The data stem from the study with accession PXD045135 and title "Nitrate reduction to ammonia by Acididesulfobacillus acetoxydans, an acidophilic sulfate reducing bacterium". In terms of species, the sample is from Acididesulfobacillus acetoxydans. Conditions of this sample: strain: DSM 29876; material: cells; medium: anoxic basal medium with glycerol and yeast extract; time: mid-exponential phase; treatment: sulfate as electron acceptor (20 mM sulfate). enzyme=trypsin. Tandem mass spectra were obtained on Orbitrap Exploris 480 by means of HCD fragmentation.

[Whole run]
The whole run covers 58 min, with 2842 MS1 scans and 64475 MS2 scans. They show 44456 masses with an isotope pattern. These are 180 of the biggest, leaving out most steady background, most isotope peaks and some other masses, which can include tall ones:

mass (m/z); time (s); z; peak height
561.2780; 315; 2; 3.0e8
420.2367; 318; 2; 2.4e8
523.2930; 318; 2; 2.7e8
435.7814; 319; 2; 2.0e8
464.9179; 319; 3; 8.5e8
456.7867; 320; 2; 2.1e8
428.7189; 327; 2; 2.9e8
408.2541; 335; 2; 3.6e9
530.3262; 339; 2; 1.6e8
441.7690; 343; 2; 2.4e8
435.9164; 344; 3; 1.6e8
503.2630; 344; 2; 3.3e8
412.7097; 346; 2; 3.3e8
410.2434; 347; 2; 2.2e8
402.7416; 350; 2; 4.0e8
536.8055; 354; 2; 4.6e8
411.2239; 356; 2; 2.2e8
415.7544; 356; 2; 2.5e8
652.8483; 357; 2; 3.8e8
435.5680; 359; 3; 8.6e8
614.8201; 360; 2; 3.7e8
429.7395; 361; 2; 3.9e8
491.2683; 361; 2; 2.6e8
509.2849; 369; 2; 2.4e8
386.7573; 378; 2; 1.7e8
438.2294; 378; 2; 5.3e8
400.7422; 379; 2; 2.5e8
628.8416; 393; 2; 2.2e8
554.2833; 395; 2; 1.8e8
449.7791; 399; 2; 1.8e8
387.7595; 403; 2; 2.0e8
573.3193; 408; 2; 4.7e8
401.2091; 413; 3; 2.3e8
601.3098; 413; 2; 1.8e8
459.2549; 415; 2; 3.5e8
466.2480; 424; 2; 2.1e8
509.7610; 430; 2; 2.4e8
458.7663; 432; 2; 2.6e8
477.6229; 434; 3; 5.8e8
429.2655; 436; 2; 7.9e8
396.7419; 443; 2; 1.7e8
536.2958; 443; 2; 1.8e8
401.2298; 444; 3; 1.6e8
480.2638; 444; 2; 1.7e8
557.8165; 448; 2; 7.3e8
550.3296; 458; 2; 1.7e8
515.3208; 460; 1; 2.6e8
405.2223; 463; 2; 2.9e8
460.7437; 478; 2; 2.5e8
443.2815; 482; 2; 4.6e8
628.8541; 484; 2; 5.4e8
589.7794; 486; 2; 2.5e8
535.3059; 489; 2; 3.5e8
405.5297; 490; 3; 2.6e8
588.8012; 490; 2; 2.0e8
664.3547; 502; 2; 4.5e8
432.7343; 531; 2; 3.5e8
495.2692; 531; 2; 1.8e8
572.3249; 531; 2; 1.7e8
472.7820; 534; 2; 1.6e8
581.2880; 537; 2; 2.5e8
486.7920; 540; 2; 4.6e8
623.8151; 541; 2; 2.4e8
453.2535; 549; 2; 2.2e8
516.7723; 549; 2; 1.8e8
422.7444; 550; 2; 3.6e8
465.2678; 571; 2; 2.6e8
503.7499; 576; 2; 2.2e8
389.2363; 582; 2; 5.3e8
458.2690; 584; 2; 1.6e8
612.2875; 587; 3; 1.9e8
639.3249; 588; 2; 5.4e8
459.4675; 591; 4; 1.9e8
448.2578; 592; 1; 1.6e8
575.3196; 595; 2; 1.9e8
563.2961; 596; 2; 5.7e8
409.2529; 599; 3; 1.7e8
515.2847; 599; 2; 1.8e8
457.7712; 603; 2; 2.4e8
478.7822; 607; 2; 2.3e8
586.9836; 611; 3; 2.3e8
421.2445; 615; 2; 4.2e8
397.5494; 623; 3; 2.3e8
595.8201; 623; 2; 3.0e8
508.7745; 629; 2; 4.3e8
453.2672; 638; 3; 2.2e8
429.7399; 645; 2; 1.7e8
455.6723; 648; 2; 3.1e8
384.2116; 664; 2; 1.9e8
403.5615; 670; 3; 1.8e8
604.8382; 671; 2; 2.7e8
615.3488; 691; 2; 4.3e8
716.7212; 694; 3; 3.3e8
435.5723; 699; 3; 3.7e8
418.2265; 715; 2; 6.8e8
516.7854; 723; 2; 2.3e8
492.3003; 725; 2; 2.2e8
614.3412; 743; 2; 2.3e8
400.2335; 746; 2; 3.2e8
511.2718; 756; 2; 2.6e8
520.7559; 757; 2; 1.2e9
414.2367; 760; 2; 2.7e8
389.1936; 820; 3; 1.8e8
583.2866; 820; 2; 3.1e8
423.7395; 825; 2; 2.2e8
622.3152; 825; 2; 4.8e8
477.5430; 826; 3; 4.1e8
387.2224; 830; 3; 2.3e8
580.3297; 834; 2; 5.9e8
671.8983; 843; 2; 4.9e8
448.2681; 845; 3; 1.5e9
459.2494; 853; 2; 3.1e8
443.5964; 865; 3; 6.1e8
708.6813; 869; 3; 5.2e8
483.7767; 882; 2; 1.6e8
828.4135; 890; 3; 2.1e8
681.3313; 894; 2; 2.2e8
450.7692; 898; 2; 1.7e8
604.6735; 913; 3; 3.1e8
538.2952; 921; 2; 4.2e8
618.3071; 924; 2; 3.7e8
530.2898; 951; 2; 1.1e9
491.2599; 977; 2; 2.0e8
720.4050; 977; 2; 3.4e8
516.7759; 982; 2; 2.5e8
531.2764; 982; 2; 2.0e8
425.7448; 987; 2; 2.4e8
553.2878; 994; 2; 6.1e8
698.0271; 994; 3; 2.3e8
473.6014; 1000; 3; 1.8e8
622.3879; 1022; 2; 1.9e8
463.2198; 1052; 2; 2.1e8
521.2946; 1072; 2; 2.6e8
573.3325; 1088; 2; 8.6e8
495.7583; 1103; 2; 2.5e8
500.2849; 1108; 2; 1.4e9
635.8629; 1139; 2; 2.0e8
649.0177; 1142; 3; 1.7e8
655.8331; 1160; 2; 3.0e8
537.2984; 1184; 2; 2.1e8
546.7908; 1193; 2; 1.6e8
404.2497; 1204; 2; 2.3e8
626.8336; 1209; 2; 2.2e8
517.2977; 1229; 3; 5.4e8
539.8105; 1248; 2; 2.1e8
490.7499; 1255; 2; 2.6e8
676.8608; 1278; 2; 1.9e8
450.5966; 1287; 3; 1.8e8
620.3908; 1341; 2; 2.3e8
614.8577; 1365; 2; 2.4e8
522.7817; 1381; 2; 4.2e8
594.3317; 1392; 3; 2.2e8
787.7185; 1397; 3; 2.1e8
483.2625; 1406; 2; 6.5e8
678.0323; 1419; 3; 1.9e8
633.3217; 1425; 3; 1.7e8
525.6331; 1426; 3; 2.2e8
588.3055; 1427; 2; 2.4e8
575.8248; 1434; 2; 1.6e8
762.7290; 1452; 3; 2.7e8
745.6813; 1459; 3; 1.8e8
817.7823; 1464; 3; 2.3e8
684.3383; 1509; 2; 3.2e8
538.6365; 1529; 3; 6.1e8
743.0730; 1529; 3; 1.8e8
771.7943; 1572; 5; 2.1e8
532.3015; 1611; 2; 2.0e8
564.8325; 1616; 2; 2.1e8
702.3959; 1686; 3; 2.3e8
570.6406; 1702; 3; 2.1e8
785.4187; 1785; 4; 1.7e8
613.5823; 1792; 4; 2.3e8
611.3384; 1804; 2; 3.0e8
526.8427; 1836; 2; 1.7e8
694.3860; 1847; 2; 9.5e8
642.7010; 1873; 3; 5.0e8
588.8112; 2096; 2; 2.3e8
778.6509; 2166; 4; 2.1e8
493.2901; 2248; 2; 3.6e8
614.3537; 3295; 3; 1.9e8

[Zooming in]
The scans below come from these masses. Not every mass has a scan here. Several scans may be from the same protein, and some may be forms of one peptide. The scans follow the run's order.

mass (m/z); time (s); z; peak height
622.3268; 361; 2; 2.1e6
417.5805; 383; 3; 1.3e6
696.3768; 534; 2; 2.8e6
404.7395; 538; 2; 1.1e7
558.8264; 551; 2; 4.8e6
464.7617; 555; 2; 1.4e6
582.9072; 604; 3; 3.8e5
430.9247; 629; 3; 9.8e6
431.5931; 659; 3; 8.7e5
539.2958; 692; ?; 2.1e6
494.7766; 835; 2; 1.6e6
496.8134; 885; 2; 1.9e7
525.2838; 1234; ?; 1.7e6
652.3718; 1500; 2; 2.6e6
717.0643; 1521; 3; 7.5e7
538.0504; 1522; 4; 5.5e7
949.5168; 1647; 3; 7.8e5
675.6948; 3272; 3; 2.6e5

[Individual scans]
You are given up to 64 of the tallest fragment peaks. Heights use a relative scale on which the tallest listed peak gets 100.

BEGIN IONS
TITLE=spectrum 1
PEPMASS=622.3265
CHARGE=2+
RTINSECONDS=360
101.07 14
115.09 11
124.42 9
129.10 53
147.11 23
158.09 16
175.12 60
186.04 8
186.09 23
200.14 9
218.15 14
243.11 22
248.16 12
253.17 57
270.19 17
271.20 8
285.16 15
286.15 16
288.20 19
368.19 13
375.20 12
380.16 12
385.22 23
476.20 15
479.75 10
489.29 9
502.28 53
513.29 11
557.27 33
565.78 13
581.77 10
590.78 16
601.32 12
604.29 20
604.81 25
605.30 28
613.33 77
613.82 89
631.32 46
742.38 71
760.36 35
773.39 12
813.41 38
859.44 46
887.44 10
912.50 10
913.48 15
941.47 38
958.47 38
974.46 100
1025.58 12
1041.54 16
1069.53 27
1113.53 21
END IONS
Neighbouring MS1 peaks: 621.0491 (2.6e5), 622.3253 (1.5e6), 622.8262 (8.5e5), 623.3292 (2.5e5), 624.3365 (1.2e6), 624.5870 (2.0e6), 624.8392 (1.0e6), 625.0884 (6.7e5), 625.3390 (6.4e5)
Identified fragments:
ion	m/z
y(1)	175.12
y(4)	502.28
y(5)	631.32
y(6)	760.36
y(7)	859.44
y(8)	974.46
y(9)^2	565.78
b(2)	270.19
b(3)	385.22
b(5)	613.33
b(6)	742.38
b(7)	813.41
b(8)	941.47
b(9)	1069.53
y(1)-17	158.09
y(2)-17	286.15
y(9)-17	1113.53
y(9)-17^2	557.27
b(2)-17	253.17
b(3)-17	368.19
a(8)	913.48
a(9)	1041.54
precursor-17^2	613.82
imm(Q)	101.07
Plausible peptides:
  LRDVEEAQQR, 99%
Likely interfering peptide: NAVANGQNVEAR/2 at m/z 621.82, with b(2) 186.09, b(3) 285.16, y(3) 375.20, y(7) 773.39, y(9) 958.47

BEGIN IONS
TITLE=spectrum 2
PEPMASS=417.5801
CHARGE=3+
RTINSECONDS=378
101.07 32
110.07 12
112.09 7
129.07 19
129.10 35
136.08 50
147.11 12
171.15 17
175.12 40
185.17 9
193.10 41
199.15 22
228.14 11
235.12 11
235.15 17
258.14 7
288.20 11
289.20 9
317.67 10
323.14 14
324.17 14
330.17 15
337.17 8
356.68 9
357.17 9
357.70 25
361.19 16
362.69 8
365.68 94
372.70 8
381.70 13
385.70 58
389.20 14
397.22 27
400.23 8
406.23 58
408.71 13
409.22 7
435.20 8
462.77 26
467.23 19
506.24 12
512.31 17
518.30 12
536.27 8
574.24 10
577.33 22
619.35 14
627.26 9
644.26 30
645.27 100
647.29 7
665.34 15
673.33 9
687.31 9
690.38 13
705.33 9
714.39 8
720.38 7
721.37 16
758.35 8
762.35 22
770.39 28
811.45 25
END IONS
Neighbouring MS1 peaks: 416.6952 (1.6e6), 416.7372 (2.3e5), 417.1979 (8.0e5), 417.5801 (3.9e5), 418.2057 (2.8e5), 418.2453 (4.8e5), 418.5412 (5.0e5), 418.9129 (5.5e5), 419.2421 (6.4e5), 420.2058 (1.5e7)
Identified fragments:
ion	m/z
y(1)	147.11
y(6)	577.33
y(7)	714.39
y(7)^2	357.70
y(8)	811.45
y(8)^2	406.23
y(9)^2	462.77
y(10)^2	512.31
b(2)	129.07
b(3)	228.14
y(1)-18	129.10
y(8)-18^2	397.22
a(2)	101.07
imm(H)	110.07
Plausible peptides:
  GAVVLPHGTGKSK, 99%

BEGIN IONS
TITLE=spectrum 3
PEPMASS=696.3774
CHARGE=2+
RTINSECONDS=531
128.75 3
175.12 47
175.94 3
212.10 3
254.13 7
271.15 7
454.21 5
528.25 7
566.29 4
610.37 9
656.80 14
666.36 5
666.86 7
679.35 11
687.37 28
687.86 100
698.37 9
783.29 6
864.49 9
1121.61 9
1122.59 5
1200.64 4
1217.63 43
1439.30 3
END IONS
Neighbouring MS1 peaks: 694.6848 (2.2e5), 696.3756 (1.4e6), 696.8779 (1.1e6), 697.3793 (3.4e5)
Identified fragments:
ion	m/z
y(1)	175.12
y(4)	566.29
y(7)	864.49
y(9)	1121.61
b(2)	271.15
b(4)	528.25
b(6)	698.37
b(10)	1217.63
b(2)-17	254.13
precursor-18^2	687.37
precursor-17^2	687.86
Plausible peptides:
  NRQEAVKLYDR, 99%

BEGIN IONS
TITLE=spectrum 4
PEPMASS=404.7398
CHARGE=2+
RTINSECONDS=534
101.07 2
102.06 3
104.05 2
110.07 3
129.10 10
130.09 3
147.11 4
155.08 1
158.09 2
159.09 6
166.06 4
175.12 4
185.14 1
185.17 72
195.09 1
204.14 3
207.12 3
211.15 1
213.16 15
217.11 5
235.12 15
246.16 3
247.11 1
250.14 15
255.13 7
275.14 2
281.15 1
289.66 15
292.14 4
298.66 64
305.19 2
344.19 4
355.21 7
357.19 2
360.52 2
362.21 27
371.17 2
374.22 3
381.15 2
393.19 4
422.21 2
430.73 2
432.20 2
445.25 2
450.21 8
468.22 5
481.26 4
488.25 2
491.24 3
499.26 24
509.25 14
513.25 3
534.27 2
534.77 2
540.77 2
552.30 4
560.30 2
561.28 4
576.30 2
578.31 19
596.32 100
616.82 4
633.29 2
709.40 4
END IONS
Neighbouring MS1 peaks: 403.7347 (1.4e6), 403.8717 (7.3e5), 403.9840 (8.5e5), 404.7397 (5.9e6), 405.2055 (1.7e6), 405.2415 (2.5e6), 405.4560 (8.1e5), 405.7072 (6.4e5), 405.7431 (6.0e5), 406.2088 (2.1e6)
Identified fragments:
ion	m/z
y(1)	147.11
y(2)	204.14
y(3)	305.19
y(4)	362.21
y(5)	499.26
y(5)^2	250.14
y(6)	596.32
y(6)^2	298.66
y(7)	709.40
y(7)^2	355.21
b(2)	213.16
y(1)-18	129.10
y(1)-17	130.09
y(4)-18	344.19
y(5)-18	481.26
y(6)-18	578.31
y(6)-18^2	289.66
a(2)	185.17
internal HG	195.09
internal PH-28	207.12
internal LP	211.15
internal PH	235.12
internal PHG	292.14
internal PHGT	393.19
internal PHGTG	450.21
imm(H)	110.07
Plausible peptides:
  VLPHGTGK, 99%

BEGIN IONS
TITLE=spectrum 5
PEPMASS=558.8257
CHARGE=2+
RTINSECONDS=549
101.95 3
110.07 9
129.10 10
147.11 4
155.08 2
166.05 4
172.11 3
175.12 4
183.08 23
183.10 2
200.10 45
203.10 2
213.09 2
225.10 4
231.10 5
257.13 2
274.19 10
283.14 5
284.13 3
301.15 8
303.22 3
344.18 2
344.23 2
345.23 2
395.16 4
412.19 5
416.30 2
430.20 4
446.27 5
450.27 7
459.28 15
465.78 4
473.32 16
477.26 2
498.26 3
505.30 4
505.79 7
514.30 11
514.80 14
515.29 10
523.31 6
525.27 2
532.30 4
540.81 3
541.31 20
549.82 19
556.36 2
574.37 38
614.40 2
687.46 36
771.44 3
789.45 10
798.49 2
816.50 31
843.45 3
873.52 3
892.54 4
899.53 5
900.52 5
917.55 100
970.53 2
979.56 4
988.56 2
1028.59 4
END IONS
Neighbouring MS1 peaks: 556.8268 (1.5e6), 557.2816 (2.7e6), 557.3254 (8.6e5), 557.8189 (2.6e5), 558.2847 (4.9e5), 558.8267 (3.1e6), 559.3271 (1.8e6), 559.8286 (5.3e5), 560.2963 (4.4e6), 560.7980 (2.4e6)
Identified fragments:
ion	m/z
y(1)	147.11
y(2)	303.22
y(3)	416.30
y(4)	473.32
y(5)	574.37
y(6)	687.46
y(6)^2	344.23
y(7)	816.50
y(8)	917.55
y(8)^2	459.28
y(9)^2	523.31
b(2)	200.10
b(3)	301.15
b(4)	430.20
b(9)	970.53
y(1)-18	129.10
y(5)-18	556.36
y(7)-18	798.49
y(8)-18	899.53
y(8)-17	900.52
y(8)-18^2	450.27
y(9)-17	1028.59
y(9)-18^2	514.30
y(9)-17^2	514.80
b(2)-17	183.08
b(3)-18	283.14
b(3)-17	284.13
b(4)-18	412.19
b(5)-18	525.27
b(9)-17^2	477.26
a(2)	172.11
precursor-18^2	549.82
internal TE-28	203.10
internal TE-18	213.09
internal TE	231.10
internal TEL	344.18
Plausible peptides:
  AQTELTGLRK, 99%

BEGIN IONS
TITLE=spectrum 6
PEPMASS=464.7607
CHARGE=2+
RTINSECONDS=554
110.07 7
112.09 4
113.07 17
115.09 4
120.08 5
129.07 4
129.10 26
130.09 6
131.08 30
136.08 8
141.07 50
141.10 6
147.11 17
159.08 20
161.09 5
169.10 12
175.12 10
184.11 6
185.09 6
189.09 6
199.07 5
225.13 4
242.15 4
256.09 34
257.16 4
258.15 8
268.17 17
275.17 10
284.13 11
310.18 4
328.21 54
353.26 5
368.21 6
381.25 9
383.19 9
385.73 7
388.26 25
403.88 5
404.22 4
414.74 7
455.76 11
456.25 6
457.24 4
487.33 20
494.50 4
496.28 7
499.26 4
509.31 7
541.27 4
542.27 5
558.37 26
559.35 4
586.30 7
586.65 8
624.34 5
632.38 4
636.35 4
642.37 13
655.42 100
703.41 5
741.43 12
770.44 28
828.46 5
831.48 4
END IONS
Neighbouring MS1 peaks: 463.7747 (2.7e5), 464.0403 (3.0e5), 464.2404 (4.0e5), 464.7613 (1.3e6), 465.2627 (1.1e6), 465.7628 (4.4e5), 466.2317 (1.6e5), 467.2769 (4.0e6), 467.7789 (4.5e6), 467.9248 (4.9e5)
Identified fragments:
ion	m/z
y(1)	147.11
y(2)	275.17
y(3)	388.26
y(4)	487.33
y(5)	558.37
y(6)	655.42
y(6)^2	328.21
y(7)	770.44
y(7)^2	385.73
b(2)	159.08
b(6)	541.27
y(1)-18	129.10
y(1)-17	130.09
y(2)-18	257.16
y(2)-17	258.15
b(2)-18	141.07
b(3)-18	256.09
a(2)	131.08
precursor-18^2	455.76
precursor-17^2	456.25
internal PA-28	141.10
internal PA	169.10
internal LQ	242.15
internal PAV	268.17
internal DPA	284.13
internal PAVL	381.25
internal DPAV	383.19
internal PAVLQ	509.31
Plausible peptides:
  GTDPAVLQK, 99%

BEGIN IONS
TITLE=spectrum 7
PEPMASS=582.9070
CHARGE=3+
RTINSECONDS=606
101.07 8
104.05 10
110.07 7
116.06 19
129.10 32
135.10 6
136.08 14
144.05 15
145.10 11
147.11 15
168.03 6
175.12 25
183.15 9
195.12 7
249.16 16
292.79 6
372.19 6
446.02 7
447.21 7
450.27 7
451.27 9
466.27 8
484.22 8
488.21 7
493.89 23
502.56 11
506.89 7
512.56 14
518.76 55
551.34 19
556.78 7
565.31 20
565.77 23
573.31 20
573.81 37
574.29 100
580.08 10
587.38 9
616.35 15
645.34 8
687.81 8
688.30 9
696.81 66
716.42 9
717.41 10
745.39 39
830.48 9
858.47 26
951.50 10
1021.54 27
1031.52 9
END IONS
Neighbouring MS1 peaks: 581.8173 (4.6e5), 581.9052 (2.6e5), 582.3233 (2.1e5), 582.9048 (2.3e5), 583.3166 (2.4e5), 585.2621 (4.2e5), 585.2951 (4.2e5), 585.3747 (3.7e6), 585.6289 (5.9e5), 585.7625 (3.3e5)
Identified fragments: none made
Plausible peptides: unidentified

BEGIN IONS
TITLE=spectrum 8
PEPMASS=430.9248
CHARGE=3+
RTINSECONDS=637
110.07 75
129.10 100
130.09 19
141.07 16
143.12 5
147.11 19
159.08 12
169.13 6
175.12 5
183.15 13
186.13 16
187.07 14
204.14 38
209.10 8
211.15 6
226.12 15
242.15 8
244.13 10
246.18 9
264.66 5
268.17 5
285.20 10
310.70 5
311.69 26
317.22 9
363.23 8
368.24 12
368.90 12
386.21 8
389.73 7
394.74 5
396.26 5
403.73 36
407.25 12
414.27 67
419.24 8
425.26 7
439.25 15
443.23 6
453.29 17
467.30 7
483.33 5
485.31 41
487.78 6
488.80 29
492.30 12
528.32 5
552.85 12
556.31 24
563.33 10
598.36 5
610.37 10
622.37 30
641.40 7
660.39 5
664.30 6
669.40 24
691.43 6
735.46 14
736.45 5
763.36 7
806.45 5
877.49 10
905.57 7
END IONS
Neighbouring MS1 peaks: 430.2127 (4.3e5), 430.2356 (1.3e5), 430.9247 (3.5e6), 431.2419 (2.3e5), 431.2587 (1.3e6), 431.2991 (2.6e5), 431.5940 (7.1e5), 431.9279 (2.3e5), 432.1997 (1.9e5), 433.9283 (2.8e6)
Identified fragments:
ion	m/z
y(1)	147.11
y(2)	204.14
y(3)	317.22
y(4)	414.27
y(5)	485.31
y(6)	622.37
y(6)^2	311.69
y(7)	735.46
y(7)^2	368.24
y(9)	905.57
y(9)^2	453.29
y(10)^2	488.80
y(11)^2	552.85
y(11)^3	368.90
y(12)^2	610.37
y(12)^3	407.25
b(2)	187.07
b(4)	386.21
b(5)	443.23
b(6)	556.31
b(7)	669.40
b(8)	806.45
b(8)^2	403.73
b(9)	877.49
b(9)^2	439.25
b(10)^2	487.78
y(1)-18	129.10
y(1)-17	130.09
y(2)-18	186.13
y(4)-18	396.26
a(2)	159.08
a(6)	528.32
a(7)	641.40
internal PI-28	183.15
internal HA	209.10
internal PI	211.15
internal AGI	242.15
internal DK	244.13
internal PIG	268.17
internal IHAP	419.24
imm(H)	110.07
Plausible peptides:
  ADKAGIIHAPIGK, 99%

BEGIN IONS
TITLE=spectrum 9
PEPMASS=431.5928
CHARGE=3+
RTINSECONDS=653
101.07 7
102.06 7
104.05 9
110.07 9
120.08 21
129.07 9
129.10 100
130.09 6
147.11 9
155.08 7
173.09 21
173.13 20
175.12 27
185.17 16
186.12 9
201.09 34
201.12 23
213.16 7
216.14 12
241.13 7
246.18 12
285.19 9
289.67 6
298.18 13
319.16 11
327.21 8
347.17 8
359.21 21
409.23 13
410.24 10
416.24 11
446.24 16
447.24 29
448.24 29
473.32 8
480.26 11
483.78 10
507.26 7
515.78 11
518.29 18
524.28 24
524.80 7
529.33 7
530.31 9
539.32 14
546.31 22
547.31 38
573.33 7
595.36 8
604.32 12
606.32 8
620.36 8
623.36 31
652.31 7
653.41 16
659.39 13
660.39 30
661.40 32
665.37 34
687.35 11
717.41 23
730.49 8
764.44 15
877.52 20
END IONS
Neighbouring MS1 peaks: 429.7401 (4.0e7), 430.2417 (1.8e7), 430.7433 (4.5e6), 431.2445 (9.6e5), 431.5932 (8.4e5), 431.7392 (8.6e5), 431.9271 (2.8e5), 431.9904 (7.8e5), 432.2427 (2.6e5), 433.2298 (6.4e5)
Identified fragments:
ion	m/z
y(1)	147.11
y(3)	319.16
y(5)	518.29
y(6)	665.37
y(7)	764.44
y(8)	877.52
y(10)^2	539.32
b(2)	216.14
b(5)	529.33
y(1)-18	129.10
y(1)-17	130.09
y(10)-18^2	530.31
imm(F)	120.08
Plausible peptides:
  SKTVLVFAKGDK, 99%

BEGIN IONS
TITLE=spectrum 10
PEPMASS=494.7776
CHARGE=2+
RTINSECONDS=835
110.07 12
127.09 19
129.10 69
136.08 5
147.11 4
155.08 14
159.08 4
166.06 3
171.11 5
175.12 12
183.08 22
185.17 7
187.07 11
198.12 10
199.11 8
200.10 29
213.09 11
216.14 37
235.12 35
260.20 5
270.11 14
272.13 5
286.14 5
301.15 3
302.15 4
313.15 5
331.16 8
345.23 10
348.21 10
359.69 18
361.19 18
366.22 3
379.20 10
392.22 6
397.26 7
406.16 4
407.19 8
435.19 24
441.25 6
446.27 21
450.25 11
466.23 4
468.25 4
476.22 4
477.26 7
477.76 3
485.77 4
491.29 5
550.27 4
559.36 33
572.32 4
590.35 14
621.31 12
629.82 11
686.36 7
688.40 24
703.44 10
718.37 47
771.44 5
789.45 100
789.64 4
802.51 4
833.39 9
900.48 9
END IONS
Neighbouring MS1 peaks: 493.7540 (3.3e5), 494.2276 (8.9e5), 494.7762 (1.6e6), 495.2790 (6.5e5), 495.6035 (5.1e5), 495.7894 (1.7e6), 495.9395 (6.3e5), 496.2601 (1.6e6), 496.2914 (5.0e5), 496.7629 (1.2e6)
Compared with scan 5, this peptide measures about 128.10 Da lighter. The peaks in common include scan 5's b(2) and b(3). Shifted by that mass: that scan's y(2) to 175.12 (y(1) here), y(4) to 345.23 (y(3) here), y(5) to 446.27 (y(4) here), y(6) to 559.36 (y(5) here), y(7) to 688.40 (y(6) here).
Identified fragments:
ion	m/z
y(1)	175.12
y(3)	345.23
y(4)	446.27
y(5)	559.36
y(6)	688.40
y(7)	789.45
b(2)	200.10
b(3)	301.15
y(7)-18	771.44
y(8)-17	900.48
y(8)-18^2	450.25
b(2)-17	183.08
precursor-18^2	485.77
Plausible peptides:
  AQTELTGLR, 99%
Likely interfering peptide: GEVIVVTSGK/2 at m/z 494.79, with y(1) 147.11, b(2) 187.07, b(3) 286.14, y(4) 392.22, y(5) 491.29, y(6) 590.35, y(7) 703.44, y(8) 802.51

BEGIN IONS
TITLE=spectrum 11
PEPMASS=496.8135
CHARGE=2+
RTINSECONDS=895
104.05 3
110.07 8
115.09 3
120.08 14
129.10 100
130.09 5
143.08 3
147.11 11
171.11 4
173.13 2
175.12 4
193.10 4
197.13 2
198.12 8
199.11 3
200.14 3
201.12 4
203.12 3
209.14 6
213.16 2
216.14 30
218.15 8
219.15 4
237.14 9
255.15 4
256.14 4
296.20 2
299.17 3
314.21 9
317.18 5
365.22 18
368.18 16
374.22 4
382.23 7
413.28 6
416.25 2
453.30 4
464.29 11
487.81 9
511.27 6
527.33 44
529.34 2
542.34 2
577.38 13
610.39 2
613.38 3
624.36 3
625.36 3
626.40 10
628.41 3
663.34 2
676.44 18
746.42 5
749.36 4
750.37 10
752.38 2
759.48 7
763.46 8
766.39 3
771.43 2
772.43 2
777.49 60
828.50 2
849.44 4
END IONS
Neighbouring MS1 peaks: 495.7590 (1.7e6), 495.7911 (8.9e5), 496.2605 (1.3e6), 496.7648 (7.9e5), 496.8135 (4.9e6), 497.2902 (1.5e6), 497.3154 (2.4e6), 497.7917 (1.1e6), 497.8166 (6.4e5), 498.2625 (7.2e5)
Compared with scan 9, the neutral mass is about 300.14 Da lighter. Shared peaks include that scan's b(2), b(5) and y(1). Moved by the same mass: that scan's y(5) to 218.15 (y(2) here), y(6) to 365.22 (y(3) here), y(7) to 464.29 (y(4) here), y(8) to 577.38 (y(5) here).
Identified fragments:
ion	m/z
y(1)	147.11
y(2)	218.15
y(3)	365.22
y(4)	464.29
y(5)	577.38
y(6)	676.44
y(7)	777.49
y(8)^2	453.30
b(2)	216.14
b(3)	317.18
b(4)	416.25
b(5)	529.34
b(6)	628.41
y(1)-18	129.10
y(1)-17	130.09
y(2)-18	200.14
y(2)-17	201.12
y(7)-18	759.48
b(2)-18	198.12
b(2)-17	199.11
b(3)-18	299.17
b(6)-18	610.39
b(8)-18	828.50
precursor-18^2	487.81
internal VL	213.16
internal TVL-18	296.20
internal TVL	314.21
internal TVLV	413.28
imm(F)	120.08
Plausible peptides:
  SKTVLVFAK, 99%
Likely interfering peptide: MVHVPVVGR/2 at m/z 497.29, with y(1) 175.12, b(3) 368.18, y(5) 527.33, y(6) 626.40, y(7) 763.46

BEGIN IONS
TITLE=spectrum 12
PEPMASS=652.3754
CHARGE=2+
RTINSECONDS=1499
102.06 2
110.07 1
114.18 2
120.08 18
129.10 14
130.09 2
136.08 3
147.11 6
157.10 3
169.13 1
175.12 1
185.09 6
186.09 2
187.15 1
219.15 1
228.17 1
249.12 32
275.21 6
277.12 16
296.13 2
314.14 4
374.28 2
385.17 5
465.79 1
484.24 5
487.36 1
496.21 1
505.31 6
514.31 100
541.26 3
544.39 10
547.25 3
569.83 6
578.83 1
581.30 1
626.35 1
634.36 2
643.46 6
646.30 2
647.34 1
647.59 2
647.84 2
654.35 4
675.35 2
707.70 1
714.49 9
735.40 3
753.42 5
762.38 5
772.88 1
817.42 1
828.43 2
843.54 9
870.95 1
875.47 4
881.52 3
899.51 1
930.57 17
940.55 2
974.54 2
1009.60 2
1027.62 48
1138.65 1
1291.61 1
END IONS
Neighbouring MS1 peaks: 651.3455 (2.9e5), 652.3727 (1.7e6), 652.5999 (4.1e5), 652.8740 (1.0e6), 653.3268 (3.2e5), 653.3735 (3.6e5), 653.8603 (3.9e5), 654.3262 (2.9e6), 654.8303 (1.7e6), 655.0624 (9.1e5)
Identified fragments:
ion	m/z
y(1)	147.11
y(2)	275.21
y(3)	374.28
y(4)	487.36
y(5)	544.39
y(6)	643.46
y(7)	714.49
y(8)	843.54
y(9)	930.57
y(9)^2	465.79
y(10)	1027.62
y(10)^2	514.31
y(11)^2	578.83
b(2)	277.12
y(1)-18	129.10
y(1)-17	130.09
y(10)-18	1009.60
y(10)-18^2	505.31
y(11)-18	1138.65
y(11)-18^2	569.83
a(2)	249.12
internal VG	157.10
internal PS	185.09
internal VK	228.17
internal EPS-18	296.13
internal EPS	314.14
internal PSEA	385.17
internal PSEAV	484.24
imm(E)	102.06
imm(F)	120.08
Plausible peptides:
  FEPSEAVGIVKK, 90%

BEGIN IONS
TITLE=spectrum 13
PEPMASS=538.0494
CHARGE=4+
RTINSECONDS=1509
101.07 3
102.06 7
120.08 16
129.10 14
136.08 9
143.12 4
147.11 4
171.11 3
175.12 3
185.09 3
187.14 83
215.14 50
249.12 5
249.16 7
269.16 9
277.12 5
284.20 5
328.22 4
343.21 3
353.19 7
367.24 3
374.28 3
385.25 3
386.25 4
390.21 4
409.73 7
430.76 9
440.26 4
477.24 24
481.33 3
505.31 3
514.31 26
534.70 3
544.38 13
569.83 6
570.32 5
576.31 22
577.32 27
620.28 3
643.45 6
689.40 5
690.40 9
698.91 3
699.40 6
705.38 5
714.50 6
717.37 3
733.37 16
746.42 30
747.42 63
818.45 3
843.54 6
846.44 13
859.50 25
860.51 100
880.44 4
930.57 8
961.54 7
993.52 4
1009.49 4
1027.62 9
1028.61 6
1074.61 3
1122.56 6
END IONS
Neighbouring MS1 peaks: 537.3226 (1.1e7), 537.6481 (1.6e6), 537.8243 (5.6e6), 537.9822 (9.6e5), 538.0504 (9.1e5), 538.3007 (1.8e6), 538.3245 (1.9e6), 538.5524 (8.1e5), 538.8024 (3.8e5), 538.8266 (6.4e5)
Compared with scan 12, the neutral mass is about 845.43 Da heavier. Shared peaks include scan 12's y(3), y(5), y(6), y(7), y(8), y(9), y(10) and y(10)^2. Moved by the same mass: scan 12's b(2) to 1122.56 (b(9) here).
Identified fragments:
ion	m/z
y(1)	147.11
y(3)	374.28
y(5)	544.38
y(6)	643.45
y(7)	714.50
y(8)	843.54
y(9)	930.57
y(10)	1027.62
y(10)^2	514.31
y(10)^3	343.21
b(6)	733.37
b(7)	846.44
b(8)	993.52
b(9)	1122.56
y(1)-18	129.10
y(10)-18^2	505.31
y(11)-18^2	569.83
y(11)-17^2	570.32
a(2)	249.16
a(7)	818.45
imm(E)	102.06
imm(F)	120.08
imm(Y)	136.08
Plausible peptides:
  LYDRNALFEPSEAVGIVKK, 99%
Likely interfering peptide: TILGLVSSQR/2 at m/z 537.32, with y(1) 175.12, b(2) 215.14, b(3) 328.22, b(4) 385.25, y(3) 390.21, y(4) 477.24, y(5) 576.31, y(6) 689.40, y(7) 746.42, y(8) 859.50

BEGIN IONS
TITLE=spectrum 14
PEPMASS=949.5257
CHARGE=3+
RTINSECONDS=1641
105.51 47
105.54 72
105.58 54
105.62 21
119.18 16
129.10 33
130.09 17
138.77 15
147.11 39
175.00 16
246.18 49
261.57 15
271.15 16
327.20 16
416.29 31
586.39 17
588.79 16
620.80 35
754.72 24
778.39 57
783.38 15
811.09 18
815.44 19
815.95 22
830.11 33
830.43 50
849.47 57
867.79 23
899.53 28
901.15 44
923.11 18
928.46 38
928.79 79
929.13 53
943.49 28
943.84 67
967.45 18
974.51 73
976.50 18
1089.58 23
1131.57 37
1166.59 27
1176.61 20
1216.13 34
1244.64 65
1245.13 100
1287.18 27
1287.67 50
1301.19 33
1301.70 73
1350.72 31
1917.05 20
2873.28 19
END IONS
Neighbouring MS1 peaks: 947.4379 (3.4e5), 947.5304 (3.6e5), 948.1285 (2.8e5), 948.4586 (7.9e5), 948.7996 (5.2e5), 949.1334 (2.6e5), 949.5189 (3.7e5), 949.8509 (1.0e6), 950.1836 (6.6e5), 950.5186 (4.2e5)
Identified fragments:
ion	m/z
y(1)	147.11
y(2)	246.18
y(4)	416.29
y(6)	586.39
y(9)	899.53
y(15)^2	815.44
b(2)	271.15
b(16)^2	974.51
b(20)^2	1166.59
b(21)^2	1216.13
b(22)^2	1244.64
b(23)^2	1301.19
b(24)^2	1350.72
y(1)-18	129.10
y(1)-17	130.09
precursor-18^3	943.49
precursor-17^3	943.84
y(15)^2 M+1	815.95
b(23)^2 M+1	1301.70
Plausible peptides:
  NRQEAVKLYDRNALFEPSEAVGIVK, 90%

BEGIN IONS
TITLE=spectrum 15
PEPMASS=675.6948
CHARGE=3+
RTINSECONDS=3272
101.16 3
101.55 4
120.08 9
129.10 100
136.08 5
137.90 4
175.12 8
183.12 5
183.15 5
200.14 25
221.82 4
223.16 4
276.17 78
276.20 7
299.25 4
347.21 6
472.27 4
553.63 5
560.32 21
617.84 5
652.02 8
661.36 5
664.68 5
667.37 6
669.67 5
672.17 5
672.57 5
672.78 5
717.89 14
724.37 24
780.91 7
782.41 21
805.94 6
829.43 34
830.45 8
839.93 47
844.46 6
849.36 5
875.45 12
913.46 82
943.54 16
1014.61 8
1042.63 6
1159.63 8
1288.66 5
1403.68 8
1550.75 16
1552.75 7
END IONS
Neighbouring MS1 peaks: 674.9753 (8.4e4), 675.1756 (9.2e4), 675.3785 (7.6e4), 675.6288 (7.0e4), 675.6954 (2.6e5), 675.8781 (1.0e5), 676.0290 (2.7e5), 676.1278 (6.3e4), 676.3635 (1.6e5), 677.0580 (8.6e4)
Identified fragments:
ion	m/z
y(1)	175.12
y(2)	276.17
y(10)^2	560.32
y(11)^2	617.84
y(12)^2	667.37
y(13)^2	717.89
y(14)^2	782.41
y(15)^2	839.93
y(16)^2	913.46
b(2)	200.14
b(3)	347.21
b(16)^2	875.45
b(2)-17	183.12
b(13)-17^2	724.37
imm(F)	120.08
Plausible peptides:
  AKFDETVDAAFRLGIDTR, 90%

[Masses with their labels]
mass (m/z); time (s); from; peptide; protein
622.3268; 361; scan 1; LRDVEEAQQR; Flagellar motor switch protein FliG (A0A8S0Y0A7)
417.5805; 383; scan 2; GAVVLPHGTGKSK; rplA
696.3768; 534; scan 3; NRQEAVKLYDR; rplA
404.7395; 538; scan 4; VLPHGTGK; rplA
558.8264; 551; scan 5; AQTELTGLRK; Flagellar motor switch protein FliG (A0A8S0Y0A7)
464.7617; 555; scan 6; GTDPAVLQK; Flagellar motor switch protein FliG (A0A8S0Y0A7)
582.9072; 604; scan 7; unknown; -
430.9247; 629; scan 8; ADKAGIIHAPIGK; rplA
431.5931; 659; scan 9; SKTVLVFAKGDK; rplA
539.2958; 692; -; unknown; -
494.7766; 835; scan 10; AQTELTGLR; Flagellar motor switch protein FliG (A0A8S0Y0A7)
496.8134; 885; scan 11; SKTVLVFAK; rplA
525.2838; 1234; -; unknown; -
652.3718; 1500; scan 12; FEPSEAVGIVKK; rplA
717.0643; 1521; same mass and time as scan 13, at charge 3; LYDRNALFEPSEAVGIVKK; rplA
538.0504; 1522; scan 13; LYDRNALFEPSEAVGIVKK; rplA
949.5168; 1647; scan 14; NRQEAVKLYDRNALFEPSEAVGIVK; rplA
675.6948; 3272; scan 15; AKFDETVDAAFRLGIDTR; rplA

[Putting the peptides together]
- Scans 1, 5, 6 and 10: 4 peptides of Flagellar motor switch protein FliG (DEACI_0269, A0A8S0Y0A7). These scans cover residues 2-11, 267-275 and 300-309 of its 335 residues.
- Scans 2, 3, 4, 8, 9, 11, 12, 13, 14 and 15: 10 peptides of Large ribosomal subunit protein uL1 (rplA, A0A8S0X3I8). These scans cover residues 7-32, 36-53, 61-83 and 165-177 of its 230 residues.